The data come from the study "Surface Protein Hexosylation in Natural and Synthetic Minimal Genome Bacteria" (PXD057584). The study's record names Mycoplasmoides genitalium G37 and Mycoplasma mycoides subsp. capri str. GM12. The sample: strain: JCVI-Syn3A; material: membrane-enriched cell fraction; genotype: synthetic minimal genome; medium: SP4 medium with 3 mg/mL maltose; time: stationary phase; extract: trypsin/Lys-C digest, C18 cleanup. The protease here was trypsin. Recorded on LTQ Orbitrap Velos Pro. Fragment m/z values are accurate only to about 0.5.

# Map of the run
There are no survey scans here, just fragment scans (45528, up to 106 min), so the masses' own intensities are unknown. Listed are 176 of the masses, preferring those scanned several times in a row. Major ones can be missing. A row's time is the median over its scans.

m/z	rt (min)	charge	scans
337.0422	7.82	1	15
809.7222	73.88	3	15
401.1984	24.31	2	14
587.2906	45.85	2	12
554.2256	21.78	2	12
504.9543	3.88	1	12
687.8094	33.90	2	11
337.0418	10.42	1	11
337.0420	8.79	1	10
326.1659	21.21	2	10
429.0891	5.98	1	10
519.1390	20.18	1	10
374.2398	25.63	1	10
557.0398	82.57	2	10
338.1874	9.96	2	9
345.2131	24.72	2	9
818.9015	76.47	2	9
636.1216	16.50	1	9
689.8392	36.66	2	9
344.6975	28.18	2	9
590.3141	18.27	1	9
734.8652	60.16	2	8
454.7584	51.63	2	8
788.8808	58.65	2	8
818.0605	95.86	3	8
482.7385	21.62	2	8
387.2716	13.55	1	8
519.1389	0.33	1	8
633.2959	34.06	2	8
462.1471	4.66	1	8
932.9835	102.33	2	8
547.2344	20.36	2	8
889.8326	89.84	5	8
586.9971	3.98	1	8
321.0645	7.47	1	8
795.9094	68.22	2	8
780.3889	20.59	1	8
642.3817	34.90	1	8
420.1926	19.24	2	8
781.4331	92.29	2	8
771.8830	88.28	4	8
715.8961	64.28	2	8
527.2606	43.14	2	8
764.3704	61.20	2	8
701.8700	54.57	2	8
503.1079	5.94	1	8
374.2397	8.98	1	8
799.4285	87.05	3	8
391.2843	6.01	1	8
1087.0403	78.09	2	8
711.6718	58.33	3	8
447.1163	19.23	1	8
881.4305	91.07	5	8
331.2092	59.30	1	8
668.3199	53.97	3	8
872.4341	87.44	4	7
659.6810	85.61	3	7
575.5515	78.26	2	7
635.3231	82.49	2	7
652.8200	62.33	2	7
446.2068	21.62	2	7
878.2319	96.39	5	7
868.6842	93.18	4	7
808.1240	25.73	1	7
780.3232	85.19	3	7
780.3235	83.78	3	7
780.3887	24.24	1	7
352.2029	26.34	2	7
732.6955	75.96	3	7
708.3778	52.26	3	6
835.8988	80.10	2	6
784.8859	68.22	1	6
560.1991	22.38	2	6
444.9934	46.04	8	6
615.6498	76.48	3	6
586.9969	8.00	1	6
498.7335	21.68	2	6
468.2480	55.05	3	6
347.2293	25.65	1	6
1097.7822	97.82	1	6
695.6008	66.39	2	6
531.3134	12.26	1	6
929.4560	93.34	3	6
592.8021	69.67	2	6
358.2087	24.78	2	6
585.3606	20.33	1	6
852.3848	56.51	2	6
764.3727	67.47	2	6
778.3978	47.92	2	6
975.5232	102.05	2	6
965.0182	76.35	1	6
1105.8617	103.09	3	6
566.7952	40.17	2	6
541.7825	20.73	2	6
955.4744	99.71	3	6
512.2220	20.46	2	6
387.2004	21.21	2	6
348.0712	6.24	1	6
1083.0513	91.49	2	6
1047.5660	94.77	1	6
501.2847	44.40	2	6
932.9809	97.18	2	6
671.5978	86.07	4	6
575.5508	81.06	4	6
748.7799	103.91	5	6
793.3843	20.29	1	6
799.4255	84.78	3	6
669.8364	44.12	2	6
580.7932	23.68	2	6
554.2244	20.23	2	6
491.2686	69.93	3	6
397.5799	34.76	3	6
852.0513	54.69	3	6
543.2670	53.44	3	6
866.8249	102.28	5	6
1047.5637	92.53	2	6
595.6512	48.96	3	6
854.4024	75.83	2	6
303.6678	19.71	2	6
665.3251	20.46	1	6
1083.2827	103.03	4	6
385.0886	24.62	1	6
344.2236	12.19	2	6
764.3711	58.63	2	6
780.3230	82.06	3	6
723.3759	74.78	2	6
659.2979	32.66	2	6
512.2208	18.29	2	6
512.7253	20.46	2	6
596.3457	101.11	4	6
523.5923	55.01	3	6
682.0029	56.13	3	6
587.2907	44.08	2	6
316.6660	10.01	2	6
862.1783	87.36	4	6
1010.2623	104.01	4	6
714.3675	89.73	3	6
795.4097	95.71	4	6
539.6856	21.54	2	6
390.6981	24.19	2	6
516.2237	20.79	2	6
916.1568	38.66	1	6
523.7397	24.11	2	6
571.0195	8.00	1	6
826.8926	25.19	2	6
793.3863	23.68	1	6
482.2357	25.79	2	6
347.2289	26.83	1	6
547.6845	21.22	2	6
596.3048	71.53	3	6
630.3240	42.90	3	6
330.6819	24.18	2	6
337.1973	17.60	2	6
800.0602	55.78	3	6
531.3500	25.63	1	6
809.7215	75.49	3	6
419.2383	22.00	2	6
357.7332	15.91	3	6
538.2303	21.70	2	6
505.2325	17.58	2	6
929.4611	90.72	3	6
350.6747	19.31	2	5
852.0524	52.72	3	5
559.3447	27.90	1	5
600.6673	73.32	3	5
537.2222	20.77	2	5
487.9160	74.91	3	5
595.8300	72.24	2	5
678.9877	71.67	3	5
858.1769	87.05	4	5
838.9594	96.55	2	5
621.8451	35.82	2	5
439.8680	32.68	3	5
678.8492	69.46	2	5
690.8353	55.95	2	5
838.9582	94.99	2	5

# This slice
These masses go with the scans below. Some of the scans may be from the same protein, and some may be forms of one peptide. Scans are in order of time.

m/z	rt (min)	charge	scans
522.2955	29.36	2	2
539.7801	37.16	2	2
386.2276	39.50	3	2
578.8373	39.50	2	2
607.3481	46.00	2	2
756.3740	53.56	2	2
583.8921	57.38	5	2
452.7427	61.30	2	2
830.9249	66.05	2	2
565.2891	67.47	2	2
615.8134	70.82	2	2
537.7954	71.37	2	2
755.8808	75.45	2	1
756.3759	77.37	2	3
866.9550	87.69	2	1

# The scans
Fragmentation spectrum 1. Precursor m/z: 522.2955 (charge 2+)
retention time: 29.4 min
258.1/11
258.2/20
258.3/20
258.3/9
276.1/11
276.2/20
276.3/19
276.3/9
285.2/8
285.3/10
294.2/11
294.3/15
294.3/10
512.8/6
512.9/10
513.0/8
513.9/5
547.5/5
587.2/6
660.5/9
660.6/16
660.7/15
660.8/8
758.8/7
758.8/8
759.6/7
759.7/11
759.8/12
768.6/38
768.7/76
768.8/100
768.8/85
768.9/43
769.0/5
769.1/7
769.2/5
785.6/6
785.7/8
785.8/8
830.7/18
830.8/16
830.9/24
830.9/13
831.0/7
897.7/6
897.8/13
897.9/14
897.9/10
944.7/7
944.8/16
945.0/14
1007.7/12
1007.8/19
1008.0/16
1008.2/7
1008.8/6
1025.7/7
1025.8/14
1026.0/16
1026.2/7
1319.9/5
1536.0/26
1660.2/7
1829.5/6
What each peak is:
y2-H2O: 258.3
y2: 276.2
b3: 285.3
y4: 547.5
y5: 660.6
y6: 759.8
b7: 768.8
y7: 830.9
b8: 897.9
y8: 944.8
Best hit: VNAVLRDEK, strong

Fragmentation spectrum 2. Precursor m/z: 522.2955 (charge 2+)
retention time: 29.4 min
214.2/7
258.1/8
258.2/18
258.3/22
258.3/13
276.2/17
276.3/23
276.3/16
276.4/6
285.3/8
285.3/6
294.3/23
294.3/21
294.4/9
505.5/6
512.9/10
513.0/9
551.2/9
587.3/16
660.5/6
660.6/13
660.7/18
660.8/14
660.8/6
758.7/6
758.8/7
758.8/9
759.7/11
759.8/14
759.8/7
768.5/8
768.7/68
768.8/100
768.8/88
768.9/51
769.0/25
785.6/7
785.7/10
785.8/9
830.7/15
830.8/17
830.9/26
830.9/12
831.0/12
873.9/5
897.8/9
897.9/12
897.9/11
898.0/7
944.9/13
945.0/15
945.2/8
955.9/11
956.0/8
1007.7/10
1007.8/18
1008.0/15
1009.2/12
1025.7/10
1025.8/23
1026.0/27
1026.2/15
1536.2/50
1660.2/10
The same precursor as scan 1 and at about the same time. Shared peaks include scan 1's b3, b7, b8, y2, y5, y6, y7 and y8.
What each peak is:
b2: 214.2
y2-H2O: 258.3
y2: 276.3
b3: 285.3
y5: 660.7
y6: 759.8
b7: 768.8
y7: 830.9
b8: 897.9
y8: 944.9
Best hit: VNAVLRDEK, strong

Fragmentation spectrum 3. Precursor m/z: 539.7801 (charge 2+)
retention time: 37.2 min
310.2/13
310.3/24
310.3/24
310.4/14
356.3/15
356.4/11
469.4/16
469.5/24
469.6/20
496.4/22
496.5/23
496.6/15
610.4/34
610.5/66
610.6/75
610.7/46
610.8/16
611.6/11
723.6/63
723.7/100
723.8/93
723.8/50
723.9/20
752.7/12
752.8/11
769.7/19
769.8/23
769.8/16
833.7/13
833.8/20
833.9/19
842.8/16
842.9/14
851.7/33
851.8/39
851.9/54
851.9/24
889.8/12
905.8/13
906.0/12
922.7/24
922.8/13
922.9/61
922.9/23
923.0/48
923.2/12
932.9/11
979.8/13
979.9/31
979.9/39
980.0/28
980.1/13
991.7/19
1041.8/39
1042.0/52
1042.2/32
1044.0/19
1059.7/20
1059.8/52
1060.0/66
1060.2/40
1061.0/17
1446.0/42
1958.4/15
What each peak is:
y2: 310.3
b4: 356.3
b5: 469.5
y4: 496.5
y5: 610.6
y6: 723.7
b8-NH3: 752.7
b8: 769.8
y7-H2O: 833.8
y7: 851.9
y8-NH3: 905.8
y8: 922.9
b9: 932.9
y9: 979.9
Best hit: VGAQLNGEYK, strong

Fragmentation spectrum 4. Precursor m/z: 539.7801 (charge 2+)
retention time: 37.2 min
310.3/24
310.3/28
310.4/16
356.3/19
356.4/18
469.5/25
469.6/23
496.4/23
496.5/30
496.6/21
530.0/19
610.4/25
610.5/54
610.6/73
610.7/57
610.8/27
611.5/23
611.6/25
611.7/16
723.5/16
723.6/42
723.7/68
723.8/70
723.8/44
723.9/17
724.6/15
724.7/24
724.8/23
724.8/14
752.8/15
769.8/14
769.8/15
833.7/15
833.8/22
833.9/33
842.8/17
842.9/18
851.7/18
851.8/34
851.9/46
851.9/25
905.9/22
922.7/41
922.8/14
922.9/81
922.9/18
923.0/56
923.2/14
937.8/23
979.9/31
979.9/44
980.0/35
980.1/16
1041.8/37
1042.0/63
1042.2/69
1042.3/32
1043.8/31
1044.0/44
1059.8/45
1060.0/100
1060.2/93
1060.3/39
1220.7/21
Same precursor as scan 3 and at about the same time. Recurring here: scan 3's b8, y2, y4, y5, y6, y7, y8 and y9.
What each peak is:
y2: 310.3
b4: 356.3
b5: 469.5
y4: 496.5
y5: 610.6
y6: 723.8
b8-NH3: 752.8
b8: 769.8
y7-H2O: 833.8
y7: 851.9
y8-NH3: 905.9
y8: 922.9
y9: 979.9
Best hit: VGAQLNGEYK, strong

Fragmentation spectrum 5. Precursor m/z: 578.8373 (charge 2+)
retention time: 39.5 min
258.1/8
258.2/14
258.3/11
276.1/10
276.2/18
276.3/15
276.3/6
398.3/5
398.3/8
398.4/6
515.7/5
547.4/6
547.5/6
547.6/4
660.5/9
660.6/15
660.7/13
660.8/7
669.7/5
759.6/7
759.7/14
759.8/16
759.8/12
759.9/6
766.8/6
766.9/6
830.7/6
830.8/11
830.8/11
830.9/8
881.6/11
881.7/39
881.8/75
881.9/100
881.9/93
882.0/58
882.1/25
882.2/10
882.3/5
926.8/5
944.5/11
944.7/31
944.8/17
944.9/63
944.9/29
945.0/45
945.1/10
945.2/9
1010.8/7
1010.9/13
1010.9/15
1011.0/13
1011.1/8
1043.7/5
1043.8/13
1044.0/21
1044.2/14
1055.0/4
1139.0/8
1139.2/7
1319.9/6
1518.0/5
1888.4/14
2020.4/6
Against scan 1, the neutral mass is about 113.08 Da heavier. Recurring here: that scan's y2, y4, y5, y6, y7 and y8. Shifted by that mass: that scan's b3 to 398.3 (b4 here), b7 to 881.9 (b8 here), b8 to 1010.9 (b9 here).
What each peak is:
y2: 276.2
b4: 398.3
y4: 547.5
y5: 660.6
y6: 759.8
b7: 766.8
y7: 830.8
b8: 881.9
y8-H2O: 926.8
y8: 944.9
b9: 1010.9
y9: 1044.0
Best hit: IVNAVLRDEK, strong

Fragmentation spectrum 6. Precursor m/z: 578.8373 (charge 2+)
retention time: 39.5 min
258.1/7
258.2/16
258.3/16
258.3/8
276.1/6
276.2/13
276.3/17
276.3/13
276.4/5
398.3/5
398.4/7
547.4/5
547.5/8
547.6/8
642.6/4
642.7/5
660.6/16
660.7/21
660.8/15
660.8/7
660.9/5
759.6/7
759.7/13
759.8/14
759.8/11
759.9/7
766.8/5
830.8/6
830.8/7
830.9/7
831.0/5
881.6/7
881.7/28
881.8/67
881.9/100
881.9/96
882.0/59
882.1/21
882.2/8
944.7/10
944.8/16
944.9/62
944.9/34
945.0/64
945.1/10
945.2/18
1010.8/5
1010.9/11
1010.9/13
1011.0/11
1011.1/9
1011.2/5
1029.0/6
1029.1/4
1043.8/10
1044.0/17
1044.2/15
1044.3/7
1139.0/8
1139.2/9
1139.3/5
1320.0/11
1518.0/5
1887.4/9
The same precursor as scan 5 and at about the same time. The peaks in common include scan 5's b9, y2, y4, y5, y6, y7, y8 and y9.
What each peak is:
y2-H2O: 258.3
y2: 276.3
b4: 398.4
y4: 547.5
y5-H2O: 642.7
y5: 660.7
y6: 759.8
b7: 766.8
y7: 830.8
b8: 881.9
y8: 944.9
b9: 1010.9
y9: 1044.0
Best hit: IVNAVLRDEK, strong

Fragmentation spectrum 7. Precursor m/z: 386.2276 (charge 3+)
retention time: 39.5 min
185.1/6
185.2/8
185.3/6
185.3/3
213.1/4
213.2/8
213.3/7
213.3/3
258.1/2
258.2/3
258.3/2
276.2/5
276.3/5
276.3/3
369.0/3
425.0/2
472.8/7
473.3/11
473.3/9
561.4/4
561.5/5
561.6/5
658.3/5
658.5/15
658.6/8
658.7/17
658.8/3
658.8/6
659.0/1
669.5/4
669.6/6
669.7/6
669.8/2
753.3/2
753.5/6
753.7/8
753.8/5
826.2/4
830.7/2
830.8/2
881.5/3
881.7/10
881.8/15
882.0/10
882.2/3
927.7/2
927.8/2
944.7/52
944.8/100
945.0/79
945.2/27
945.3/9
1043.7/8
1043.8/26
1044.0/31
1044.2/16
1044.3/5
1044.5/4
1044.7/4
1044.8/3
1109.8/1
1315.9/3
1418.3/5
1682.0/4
Same neutral mass as scan 5, at another charge and at about the same time. The peaks in common include that scan's b8, y2, y7, y8 and y9.
What each peak is:
a2: 185.2
b2: 213.3
y2: 276.3
y8++: 473.3
y7: 830.8
b8: 881.8
y8: 944.8
y9: 1044.0
Best hit: IVNAVLRDEK, strong

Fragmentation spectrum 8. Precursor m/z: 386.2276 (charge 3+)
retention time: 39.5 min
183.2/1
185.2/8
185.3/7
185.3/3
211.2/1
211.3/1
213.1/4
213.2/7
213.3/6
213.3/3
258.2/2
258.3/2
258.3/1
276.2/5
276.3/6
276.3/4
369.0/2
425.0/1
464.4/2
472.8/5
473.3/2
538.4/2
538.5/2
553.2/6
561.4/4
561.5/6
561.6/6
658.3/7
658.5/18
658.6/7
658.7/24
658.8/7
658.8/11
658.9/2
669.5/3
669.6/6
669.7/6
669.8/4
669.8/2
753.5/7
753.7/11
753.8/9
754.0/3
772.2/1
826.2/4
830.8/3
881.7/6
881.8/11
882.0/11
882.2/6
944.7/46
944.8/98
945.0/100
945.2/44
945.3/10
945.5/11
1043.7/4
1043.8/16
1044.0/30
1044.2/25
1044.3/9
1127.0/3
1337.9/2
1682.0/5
The same precursor as scan 7 and at about the same time. The peaks in common include that scan's b2, b8, y2, y7, y8 and y9.
What each peak is:
a2: 185.3
b2: 213.3
y2: 276.3
y7: 830.8
b8: 881.8
y8: 945.0
y9: 1044.0
Best hit: IVNAVLRDEK, strong

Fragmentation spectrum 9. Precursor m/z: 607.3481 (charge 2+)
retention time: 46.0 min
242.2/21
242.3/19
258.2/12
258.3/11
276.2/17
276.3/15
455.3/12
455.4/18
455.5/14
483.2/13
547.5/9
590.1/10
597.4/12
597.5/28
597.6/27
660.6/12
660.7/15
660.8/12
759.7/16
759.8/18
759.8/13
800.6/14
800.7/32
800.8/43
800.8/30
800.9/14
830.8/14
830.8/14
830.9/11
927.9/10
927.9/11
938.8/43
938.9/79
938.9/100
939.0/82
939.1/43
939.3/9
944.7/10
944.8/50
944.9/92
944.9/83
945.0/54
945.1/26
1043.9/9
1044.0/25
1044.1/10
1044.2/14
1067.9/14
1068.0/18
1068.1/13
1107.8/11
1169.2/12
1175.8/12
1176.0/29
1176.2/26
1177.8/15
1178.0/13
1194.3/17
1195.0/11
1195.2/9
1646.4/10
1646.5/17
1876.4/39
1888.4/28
What each peak is:
y2: 276.3
b4: 455.4
y4: 547.5
y5: 660.7
y6: 759.8
y7: 830.8
y8-NH3: 927.9
b8: 938.9
y8: 944.9
y9: 1044.0
b9: 1068.0
Best hit: [Carbamidomethyl]-IVNAVLRDEK, very weak

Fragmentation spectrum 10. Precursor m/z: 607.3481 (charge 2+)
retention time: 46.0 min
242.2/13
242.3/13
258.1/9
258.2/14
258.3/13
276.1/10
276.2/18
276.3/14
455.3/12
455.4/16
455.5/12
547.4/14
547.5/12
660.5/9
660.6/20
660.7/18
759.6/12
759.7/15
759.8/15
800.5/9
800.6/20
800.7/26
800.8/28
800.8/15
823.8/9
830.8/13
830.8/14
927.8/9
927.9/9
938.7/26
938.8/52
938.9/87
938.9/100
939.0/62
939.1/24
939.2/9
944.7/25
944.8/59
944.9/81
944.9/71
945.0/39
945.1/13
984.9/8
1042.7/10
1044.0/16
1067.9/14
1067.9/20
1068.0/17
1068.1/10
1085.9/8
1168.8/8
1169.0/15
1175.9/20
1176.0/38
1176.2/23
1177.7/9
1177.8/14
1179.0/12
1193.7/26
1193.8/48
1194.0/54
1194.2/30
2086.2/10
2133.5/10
What each peak is:
y2: 276.3
b4: 455.4
y4: 547.4
y5: 660.6
y6: 759.7
b7: 823.8
y7: 830.8
y8-NH3: 927.9
b8: 938.9
y8: 944.9
y9: 1044.0
b9: 1067.9
Best hit: [Carbamidomethyl]-IVNAVLRDEK, very weak

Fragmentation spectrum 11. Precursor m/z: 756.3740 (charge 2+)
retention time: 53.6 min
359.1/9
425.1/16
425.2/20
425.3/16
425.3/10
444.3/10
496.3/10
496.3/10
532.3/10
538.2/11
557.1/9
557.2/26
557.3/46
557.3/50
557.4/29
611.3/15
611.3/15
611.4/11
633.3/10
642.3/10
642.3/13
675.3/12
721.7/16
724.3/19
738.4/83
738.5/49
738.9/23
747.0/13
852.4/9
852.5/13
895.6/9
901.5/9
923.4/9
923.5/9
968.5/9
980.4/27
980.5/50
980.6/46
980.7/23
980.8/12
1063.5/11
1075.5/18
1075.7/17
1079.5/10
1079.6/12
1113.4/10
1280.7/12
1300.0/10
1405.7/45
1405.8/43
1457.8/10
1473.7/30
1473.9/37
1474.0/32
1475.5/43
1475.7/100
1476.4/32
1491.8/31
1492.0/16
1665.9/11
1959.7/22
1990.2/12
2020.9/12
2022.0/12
What each peak is:
y4: 496.3
b5: 532.3
y5: 611.3
b7-H2O: 642.3
y6: 724.3
y7: 852.5
b9: 901.5
y8: 923.5
y9: 980.5
y10: 1079.6
Best hit: STLMVGAQLN[Deamidated]GEYK, strong

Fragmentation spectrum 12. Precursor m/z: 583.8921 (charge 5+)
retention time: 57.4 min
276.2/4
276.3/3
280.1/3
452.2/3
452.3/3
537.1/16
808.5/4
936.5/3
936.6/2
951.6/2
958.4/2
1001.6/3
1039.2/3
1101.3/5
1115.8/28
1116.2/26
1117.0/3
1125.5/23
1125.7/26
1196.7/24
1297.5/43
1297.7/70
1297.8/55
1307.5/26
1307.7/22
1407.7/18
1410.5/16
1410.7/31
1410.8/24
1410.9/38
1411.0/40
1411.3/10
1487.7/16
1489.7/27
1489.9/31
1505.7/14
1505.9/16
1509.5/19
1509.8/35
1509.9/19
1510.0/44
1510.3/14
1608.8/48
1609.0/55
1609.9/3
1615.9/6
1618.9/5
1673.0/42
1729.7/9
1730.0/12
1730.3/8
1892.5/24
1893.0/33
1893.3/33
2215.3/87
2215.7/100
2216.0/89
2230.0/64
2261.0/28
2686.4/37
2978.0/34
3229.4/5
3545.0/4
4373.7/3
What each peak is: no ion series assigned
Best hit: unknown

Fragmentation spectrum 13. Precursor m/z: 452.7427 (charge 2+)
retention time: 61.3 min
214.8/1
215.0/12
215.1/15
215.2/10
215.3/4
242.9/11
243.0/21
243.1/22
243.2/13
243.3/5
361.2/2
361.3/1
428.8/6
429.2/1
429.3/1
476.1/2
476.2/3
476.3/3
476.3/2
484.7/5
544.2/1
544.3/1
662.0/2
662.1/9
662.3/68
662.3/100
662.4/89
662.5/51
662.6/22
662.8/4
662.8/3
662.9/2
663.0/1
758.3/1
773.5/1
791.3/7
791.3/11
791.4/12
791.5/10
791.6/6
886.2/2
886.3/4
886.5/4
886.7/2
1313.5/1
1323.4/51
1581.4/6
What each peak is:
a2: 215.1
b2: 243.1
y3: 361.2
b3: 429.3
y4: 476.3
b4: 544.2
y5: 662.3
b6: 758.3
y6: 791.4
Best hit: IEWDLTK, very strong

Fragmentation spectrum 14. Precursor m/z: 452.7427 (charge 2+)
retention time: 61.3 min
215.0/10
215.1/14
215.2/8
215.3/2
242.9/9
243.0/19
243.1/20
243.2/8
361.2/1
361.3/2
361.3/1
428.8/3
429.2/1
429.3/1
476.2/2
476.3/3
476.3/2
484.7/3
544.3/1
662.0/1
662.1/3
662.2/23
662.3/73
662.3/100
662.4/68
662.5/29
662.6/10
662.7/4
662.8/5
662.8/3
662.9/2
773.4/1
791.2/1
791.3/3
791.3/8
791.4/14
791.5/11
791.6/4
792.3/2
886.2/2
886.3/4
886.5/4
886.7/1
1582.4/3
Same precursor as scan 13 and at about the same time. The peaks in common include that scan's b2, b3, b4, y3, y4, y5 and y6.
What each peak is:
a2: 215.1
b2: 243.1
y3: 361.3
b3: 429.2
y4: 476.3
b4: 544.3
y5: 662.3
y6: 791.4
Best hit: IEWDLTK, strong

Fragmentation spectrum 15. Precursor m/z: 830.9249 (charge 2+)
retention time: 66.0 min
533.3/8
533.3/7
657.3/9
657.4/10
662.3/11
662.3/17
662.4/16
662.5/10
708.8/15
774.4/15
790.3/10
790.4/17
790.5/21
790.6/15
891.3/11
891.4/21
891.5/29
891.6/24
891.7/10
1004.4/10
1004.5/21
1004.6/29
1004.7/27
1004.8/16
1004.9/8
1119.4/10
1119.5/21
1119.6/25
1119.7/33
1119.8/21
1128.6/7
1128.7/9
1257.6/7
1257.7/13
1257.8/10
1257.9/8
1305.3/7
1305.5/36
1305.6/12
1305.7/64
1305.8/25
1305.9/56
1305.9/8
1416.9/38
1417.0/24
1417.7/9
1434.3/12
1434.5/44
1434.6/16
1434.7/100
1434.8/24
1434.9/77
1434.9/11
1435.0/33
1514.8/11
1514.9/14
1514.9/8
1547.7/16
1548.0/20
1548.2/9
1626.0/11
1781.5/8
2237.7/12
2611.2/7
What each peak is:
y4: 533.3
b5: 657.4
y5: 662.3
y12++: 774.4
y6: 790.5
y7: 891.5
y8: 1004.6
y9: 1119.7
b9: 1128.7
b10: 1257.7
y10: 1305.7
y11: 1434.7
b12: 1514.9
y12: 1548.0
Best hit: IIEWDLTKEEQEK, very strong

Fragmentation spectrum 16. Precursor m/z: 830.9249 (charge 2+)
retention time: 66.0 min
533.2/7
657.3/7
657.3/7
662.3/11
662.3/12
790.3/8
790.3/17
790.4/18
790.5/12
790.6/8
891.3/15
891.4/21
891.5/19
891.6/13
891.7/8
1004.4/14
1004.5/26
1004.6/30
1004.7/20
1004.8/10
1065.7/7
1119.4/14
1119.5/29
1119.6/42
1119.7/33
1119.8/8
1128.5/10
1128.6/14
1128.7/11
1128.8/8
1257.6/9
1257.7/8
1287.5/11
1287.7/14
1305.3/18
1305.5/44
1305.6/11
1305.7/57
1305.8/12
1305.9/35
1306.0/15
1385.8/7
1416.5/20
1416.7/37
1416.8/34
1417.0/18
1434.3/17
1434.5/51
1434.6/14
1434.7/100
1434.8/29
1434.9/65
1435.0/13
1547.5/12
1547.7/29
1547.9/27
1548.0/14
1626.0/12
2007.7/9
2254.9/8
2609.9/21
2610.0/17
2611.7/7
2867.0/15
Same precursor as scan 15 and at about the same time. Shared peaks include that scan's y5, y6, y7, y8, y9, y10, y11 and y12.
What each peak is:
y4: 533.2
b5: 657.3
y5: 662.3
y6: 790.4
y7: 891.4
y8: 1004.6
y9: 1119.6
b9: 1128.6
b10: 1257.6
y10-H2O: 1287.7
y10: 1305.7
b11: 1385.8
y11: 1434.7
y12: 1547.7
Best hit: IIEWDLTKEEQEK, very strong

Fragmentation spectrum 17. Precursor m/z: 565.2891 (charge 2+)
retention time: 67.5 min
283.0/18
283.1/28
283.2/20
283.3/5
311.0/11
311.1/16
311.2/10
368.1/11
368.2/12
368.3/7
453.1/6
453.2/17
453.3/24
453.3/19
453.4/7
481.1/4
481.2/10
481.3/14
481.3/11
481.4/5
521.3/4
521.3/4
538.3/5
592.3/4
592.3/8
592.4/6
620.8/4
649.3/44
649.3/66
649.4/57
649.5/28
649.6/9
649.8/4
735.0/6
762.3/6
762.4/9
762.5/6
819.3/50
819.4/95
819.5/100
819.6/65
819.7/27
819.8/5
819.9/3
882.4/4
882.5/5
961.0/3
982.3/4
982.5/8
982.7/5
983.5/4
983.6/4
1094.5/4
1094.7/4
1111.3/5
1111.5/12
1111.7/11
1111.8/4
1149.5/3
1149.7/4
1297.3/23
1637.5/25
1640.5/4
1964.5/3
What each peak is:
a2: 283.1
b2: 311.1
b3: 368.2
a4: 453.3
b4: 481.3
y4: 521.3
b5: 538.3
y5: 592.3
y6: 649.3
y7: 762.4
y8: 819.5
b8: 882.5
y9: 982.5
Best hit: FYGIGAC[Carbamidomethyl]LTK, very strong

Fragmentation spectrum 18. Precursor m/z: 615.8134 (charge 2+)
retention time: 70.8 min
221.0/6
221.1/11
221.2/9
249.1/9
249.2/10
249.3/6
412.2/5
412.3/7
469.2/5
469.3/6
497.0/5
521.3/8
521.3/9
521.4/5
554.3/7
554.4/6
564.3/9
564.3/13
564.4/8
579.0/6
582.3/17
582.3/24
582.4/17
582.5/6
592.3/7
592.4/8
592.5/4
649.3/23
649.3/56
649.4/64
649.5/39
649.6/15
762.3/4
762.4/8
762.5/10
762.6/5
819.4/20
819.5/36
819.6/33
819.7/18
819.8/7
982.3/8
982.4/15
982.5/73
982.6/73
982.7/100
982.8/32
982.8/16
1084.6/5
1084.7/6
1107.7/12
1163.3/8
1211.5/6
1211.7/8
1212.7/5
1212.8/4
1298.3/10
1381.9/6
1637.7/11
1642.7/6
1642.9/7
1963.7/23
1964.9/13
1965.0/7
Compared with scan 17, the neutral mass is about 101.05 Da heavier. Recurring here: scan 17's y4, y5, y6, y7, y8 and y9. Moved by the same mass: scan 17's b2 to 412.3 (b3 here), b3 to 469.3 (b4 here), b4 to 582.3 (b5 here).
What each peak is:
a2: 221.1
b2: 249.2
b3: 412.3
b4: 469.3
y4: 521.3
a5: 554.3
b5-H2O: 564.3
b5: 582.3
y5: 592.4
y6: 649.4
y7: 762.5
y8: 819.5
y9: 982.7
b10: 1084.7
Best hit: TFYGIGAC[Carbamidomethyl]LTK, very strong

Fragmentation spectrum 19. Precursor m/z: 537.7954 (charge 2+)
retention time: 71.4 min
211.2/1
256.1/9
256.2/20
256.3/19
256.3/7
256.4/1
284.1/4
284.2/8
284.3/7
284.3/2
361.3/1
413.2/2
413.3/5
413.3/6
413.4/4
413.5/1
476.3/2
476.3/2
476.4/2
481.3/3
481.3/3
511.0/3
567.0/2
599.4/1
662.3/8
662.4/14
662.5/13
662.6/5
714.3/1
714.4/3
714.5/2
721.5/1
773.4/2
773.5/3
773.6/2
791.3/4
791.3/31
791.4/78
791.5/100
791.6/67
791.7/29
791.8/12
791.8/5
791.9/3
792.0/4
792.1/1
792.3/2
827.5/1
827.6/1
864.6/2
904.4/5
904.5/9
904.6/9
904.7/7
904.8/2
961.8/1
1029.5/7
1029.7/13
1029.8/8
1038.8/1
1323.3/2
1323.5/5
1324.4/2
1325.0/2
Compared with scan 13, the neutral mass is about 170.11 Da heavier. The peaks in common include that scan's y3, y4, y5 and y6. Shifted by that mass: that scan's b2 to 413.3 (b3 here), b3 to 599.4 (b4 here), b4 to 714.4 (b5 here).
What each peak is:
a2: 256.2
b2: 284.2
y3: 361.3
b3: 413.3
y4: 476.3
b4: 599.4
y5: 662.4
b5: 714.4
y6-H2O: 773.5
y6: 791.5
b6: 827.5
y7: 904.6
Best hit: [Carbamidomethyl]-IIEWDLTK, moderate

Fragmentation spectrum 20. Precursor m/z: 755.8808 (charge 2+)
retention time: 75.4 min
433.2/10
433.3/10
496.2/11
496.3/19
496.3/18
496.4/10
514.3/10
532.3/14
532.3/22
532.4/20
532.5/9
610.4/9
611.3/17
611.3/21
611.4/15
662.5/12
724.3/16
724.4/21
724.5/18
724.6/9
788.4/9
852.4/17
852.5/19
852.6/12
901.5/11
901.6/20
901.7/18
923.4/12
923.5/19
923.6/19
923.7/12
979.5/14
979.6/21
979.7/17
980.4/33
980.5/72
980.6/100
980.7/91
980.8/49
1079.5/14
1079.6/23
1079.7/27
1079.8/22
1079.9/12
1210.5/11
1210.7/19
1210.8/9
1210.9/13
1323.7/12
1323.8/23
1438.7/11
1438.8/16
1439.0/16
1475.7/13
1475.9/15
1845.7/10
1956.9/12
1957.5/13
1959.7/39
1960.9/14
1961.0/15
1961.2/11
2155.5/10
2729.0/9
Against scan 11, the neutral mass is about 0.99 Da lighter. Recurring here: that scan's b5, b9 and y4.
What each peak is:
b4: 433.2
y4: 496.3
b5-H2O: 514.3
b5: 532.3
y5: 610.4
b8: 788.4
b9: 901.6
y9: 979.6
Best hit: STLMVGAQLNGEYK, strong

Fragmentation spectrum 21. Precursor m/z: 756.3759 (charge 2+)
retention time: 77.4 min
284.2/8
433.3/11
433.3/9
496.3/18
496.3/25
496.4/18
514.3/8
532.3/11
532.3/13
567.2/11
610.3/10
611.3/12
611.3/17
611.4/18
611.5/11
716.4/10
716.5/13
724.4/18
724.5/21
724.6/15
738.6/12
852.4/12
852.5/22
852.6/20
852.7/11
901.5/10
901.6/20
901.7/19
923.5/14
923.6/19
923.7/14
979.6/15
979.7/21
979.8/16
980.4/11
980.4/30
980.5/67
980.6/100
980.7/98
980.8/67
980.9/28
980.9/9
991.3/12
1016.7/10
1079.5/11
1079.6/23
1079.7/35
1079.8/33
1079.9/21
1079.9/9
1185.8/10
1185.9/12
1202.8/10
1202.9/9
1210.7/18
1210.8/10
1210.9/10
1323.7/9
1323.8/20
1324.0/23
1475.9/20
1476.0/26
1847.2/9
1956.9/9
Same precursor as scan 11, but 24 min later. The peaks in common include that scan's b9, y4, y5, y6, y7, y8, y9 and y10.
What each peak is:
b3-H2O: 284.2
b4: 433.3
y4: 496.3
b5-H2O: 514.3
b5: 532.3
y5: 611.4
y6: 724.5
y7: 852.5
b9: 901.6
y8: 923.6
y9: 980.6
b10: 1016.7
y10: 1079.7
b12-NH3: 1185.8
b12: 1202.8
y11: 1210.7
y12: 1324.0
Best hit: STLMVGAQLN[Deamidated]GEYK, strong

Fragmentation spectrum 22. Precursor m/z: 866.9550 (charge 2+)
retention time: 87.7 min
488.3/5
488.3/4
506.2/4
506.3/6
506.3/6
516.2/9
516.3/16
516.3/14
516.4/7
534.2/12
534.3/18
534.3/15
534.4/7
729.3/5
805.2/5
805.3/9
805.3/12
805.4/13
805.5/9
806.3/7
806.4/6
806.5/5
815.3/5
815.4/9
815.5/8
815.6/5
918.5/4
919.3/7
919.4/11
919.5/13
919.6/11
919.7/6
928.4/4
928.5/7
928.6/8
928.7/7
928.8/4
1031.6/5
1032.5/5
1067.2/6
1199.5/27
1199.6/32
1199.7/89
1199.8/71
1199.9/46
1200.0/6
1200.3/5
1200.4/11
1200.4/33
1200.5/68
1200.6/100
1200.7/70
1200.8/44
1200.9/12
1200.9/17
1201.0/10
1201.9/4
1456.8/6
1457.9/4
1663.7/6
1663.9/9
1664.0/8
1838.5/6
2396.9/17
What each peak is:
a5: 506.3
b5-H2O or y9++: 516.2
b5: 534.3
y7: 805.4
b8: 815.4
y8: 918.5
b9: 928.6
y9: 1031.6
y11: 1199.7
y14: 1456.8
y14 iso1: 1457.9
Best hit: LYTGVPAIIGSNGWER, weak

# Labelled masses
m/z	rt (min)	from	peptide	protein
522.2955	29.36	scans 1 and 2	VNAVLRDEK	ldh
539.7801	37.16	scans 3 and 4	VGAQLNGEYK	ldh
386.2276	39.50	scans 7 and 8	IVNAVLRDEK	ldh
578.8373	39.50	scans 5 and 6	IVNAVLRDEK	ldh
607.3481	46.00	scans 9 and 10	[Carbamidomethyl]-IVNAVLRDEK (only a guess)	ldh, if the peptide is right
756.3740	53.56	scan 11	STLMVGAQLN[Deamidated]GEYK	ldh
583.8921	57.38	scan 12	not assigned	-
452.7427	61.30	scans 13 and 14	IEWDLTK	ldh
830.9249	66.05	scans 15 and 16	IIEWDLTKEEQEK	ldh
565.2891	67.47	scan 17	FYGIGAC[Carbamidomethyl]LTK	ldh
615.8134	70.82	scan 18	TFYGIGAC[Carbamidomethyl]LTK	ldh
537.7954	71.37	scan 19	[Carbamidomethyl]-IIEWDLTK (uncertain)	ldh, if the peptide is right
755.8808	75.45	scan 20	STLMVGAQLNGEYK	ldh
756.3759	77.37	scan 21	STLMVGAQLN[Deamidated]GEYK	ldh
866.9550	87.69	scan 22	LYTGVPAIIGSNGWER (only a guess)	ldh, if the peptide is right

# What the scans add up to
- Scans 1, 2, 3, 4, 5, 6, 7, 8, 11, 13, 14, 15, 16, 17, 18, 20 and 21: 8 peptides of L-lactate dehydrogenase (ldh, P62054, Mycoplasma mycoides). These scans cover residues 232-266 and 286-298 of its 318 residues. Scans 9, 10, 19 and 22 may belong here too.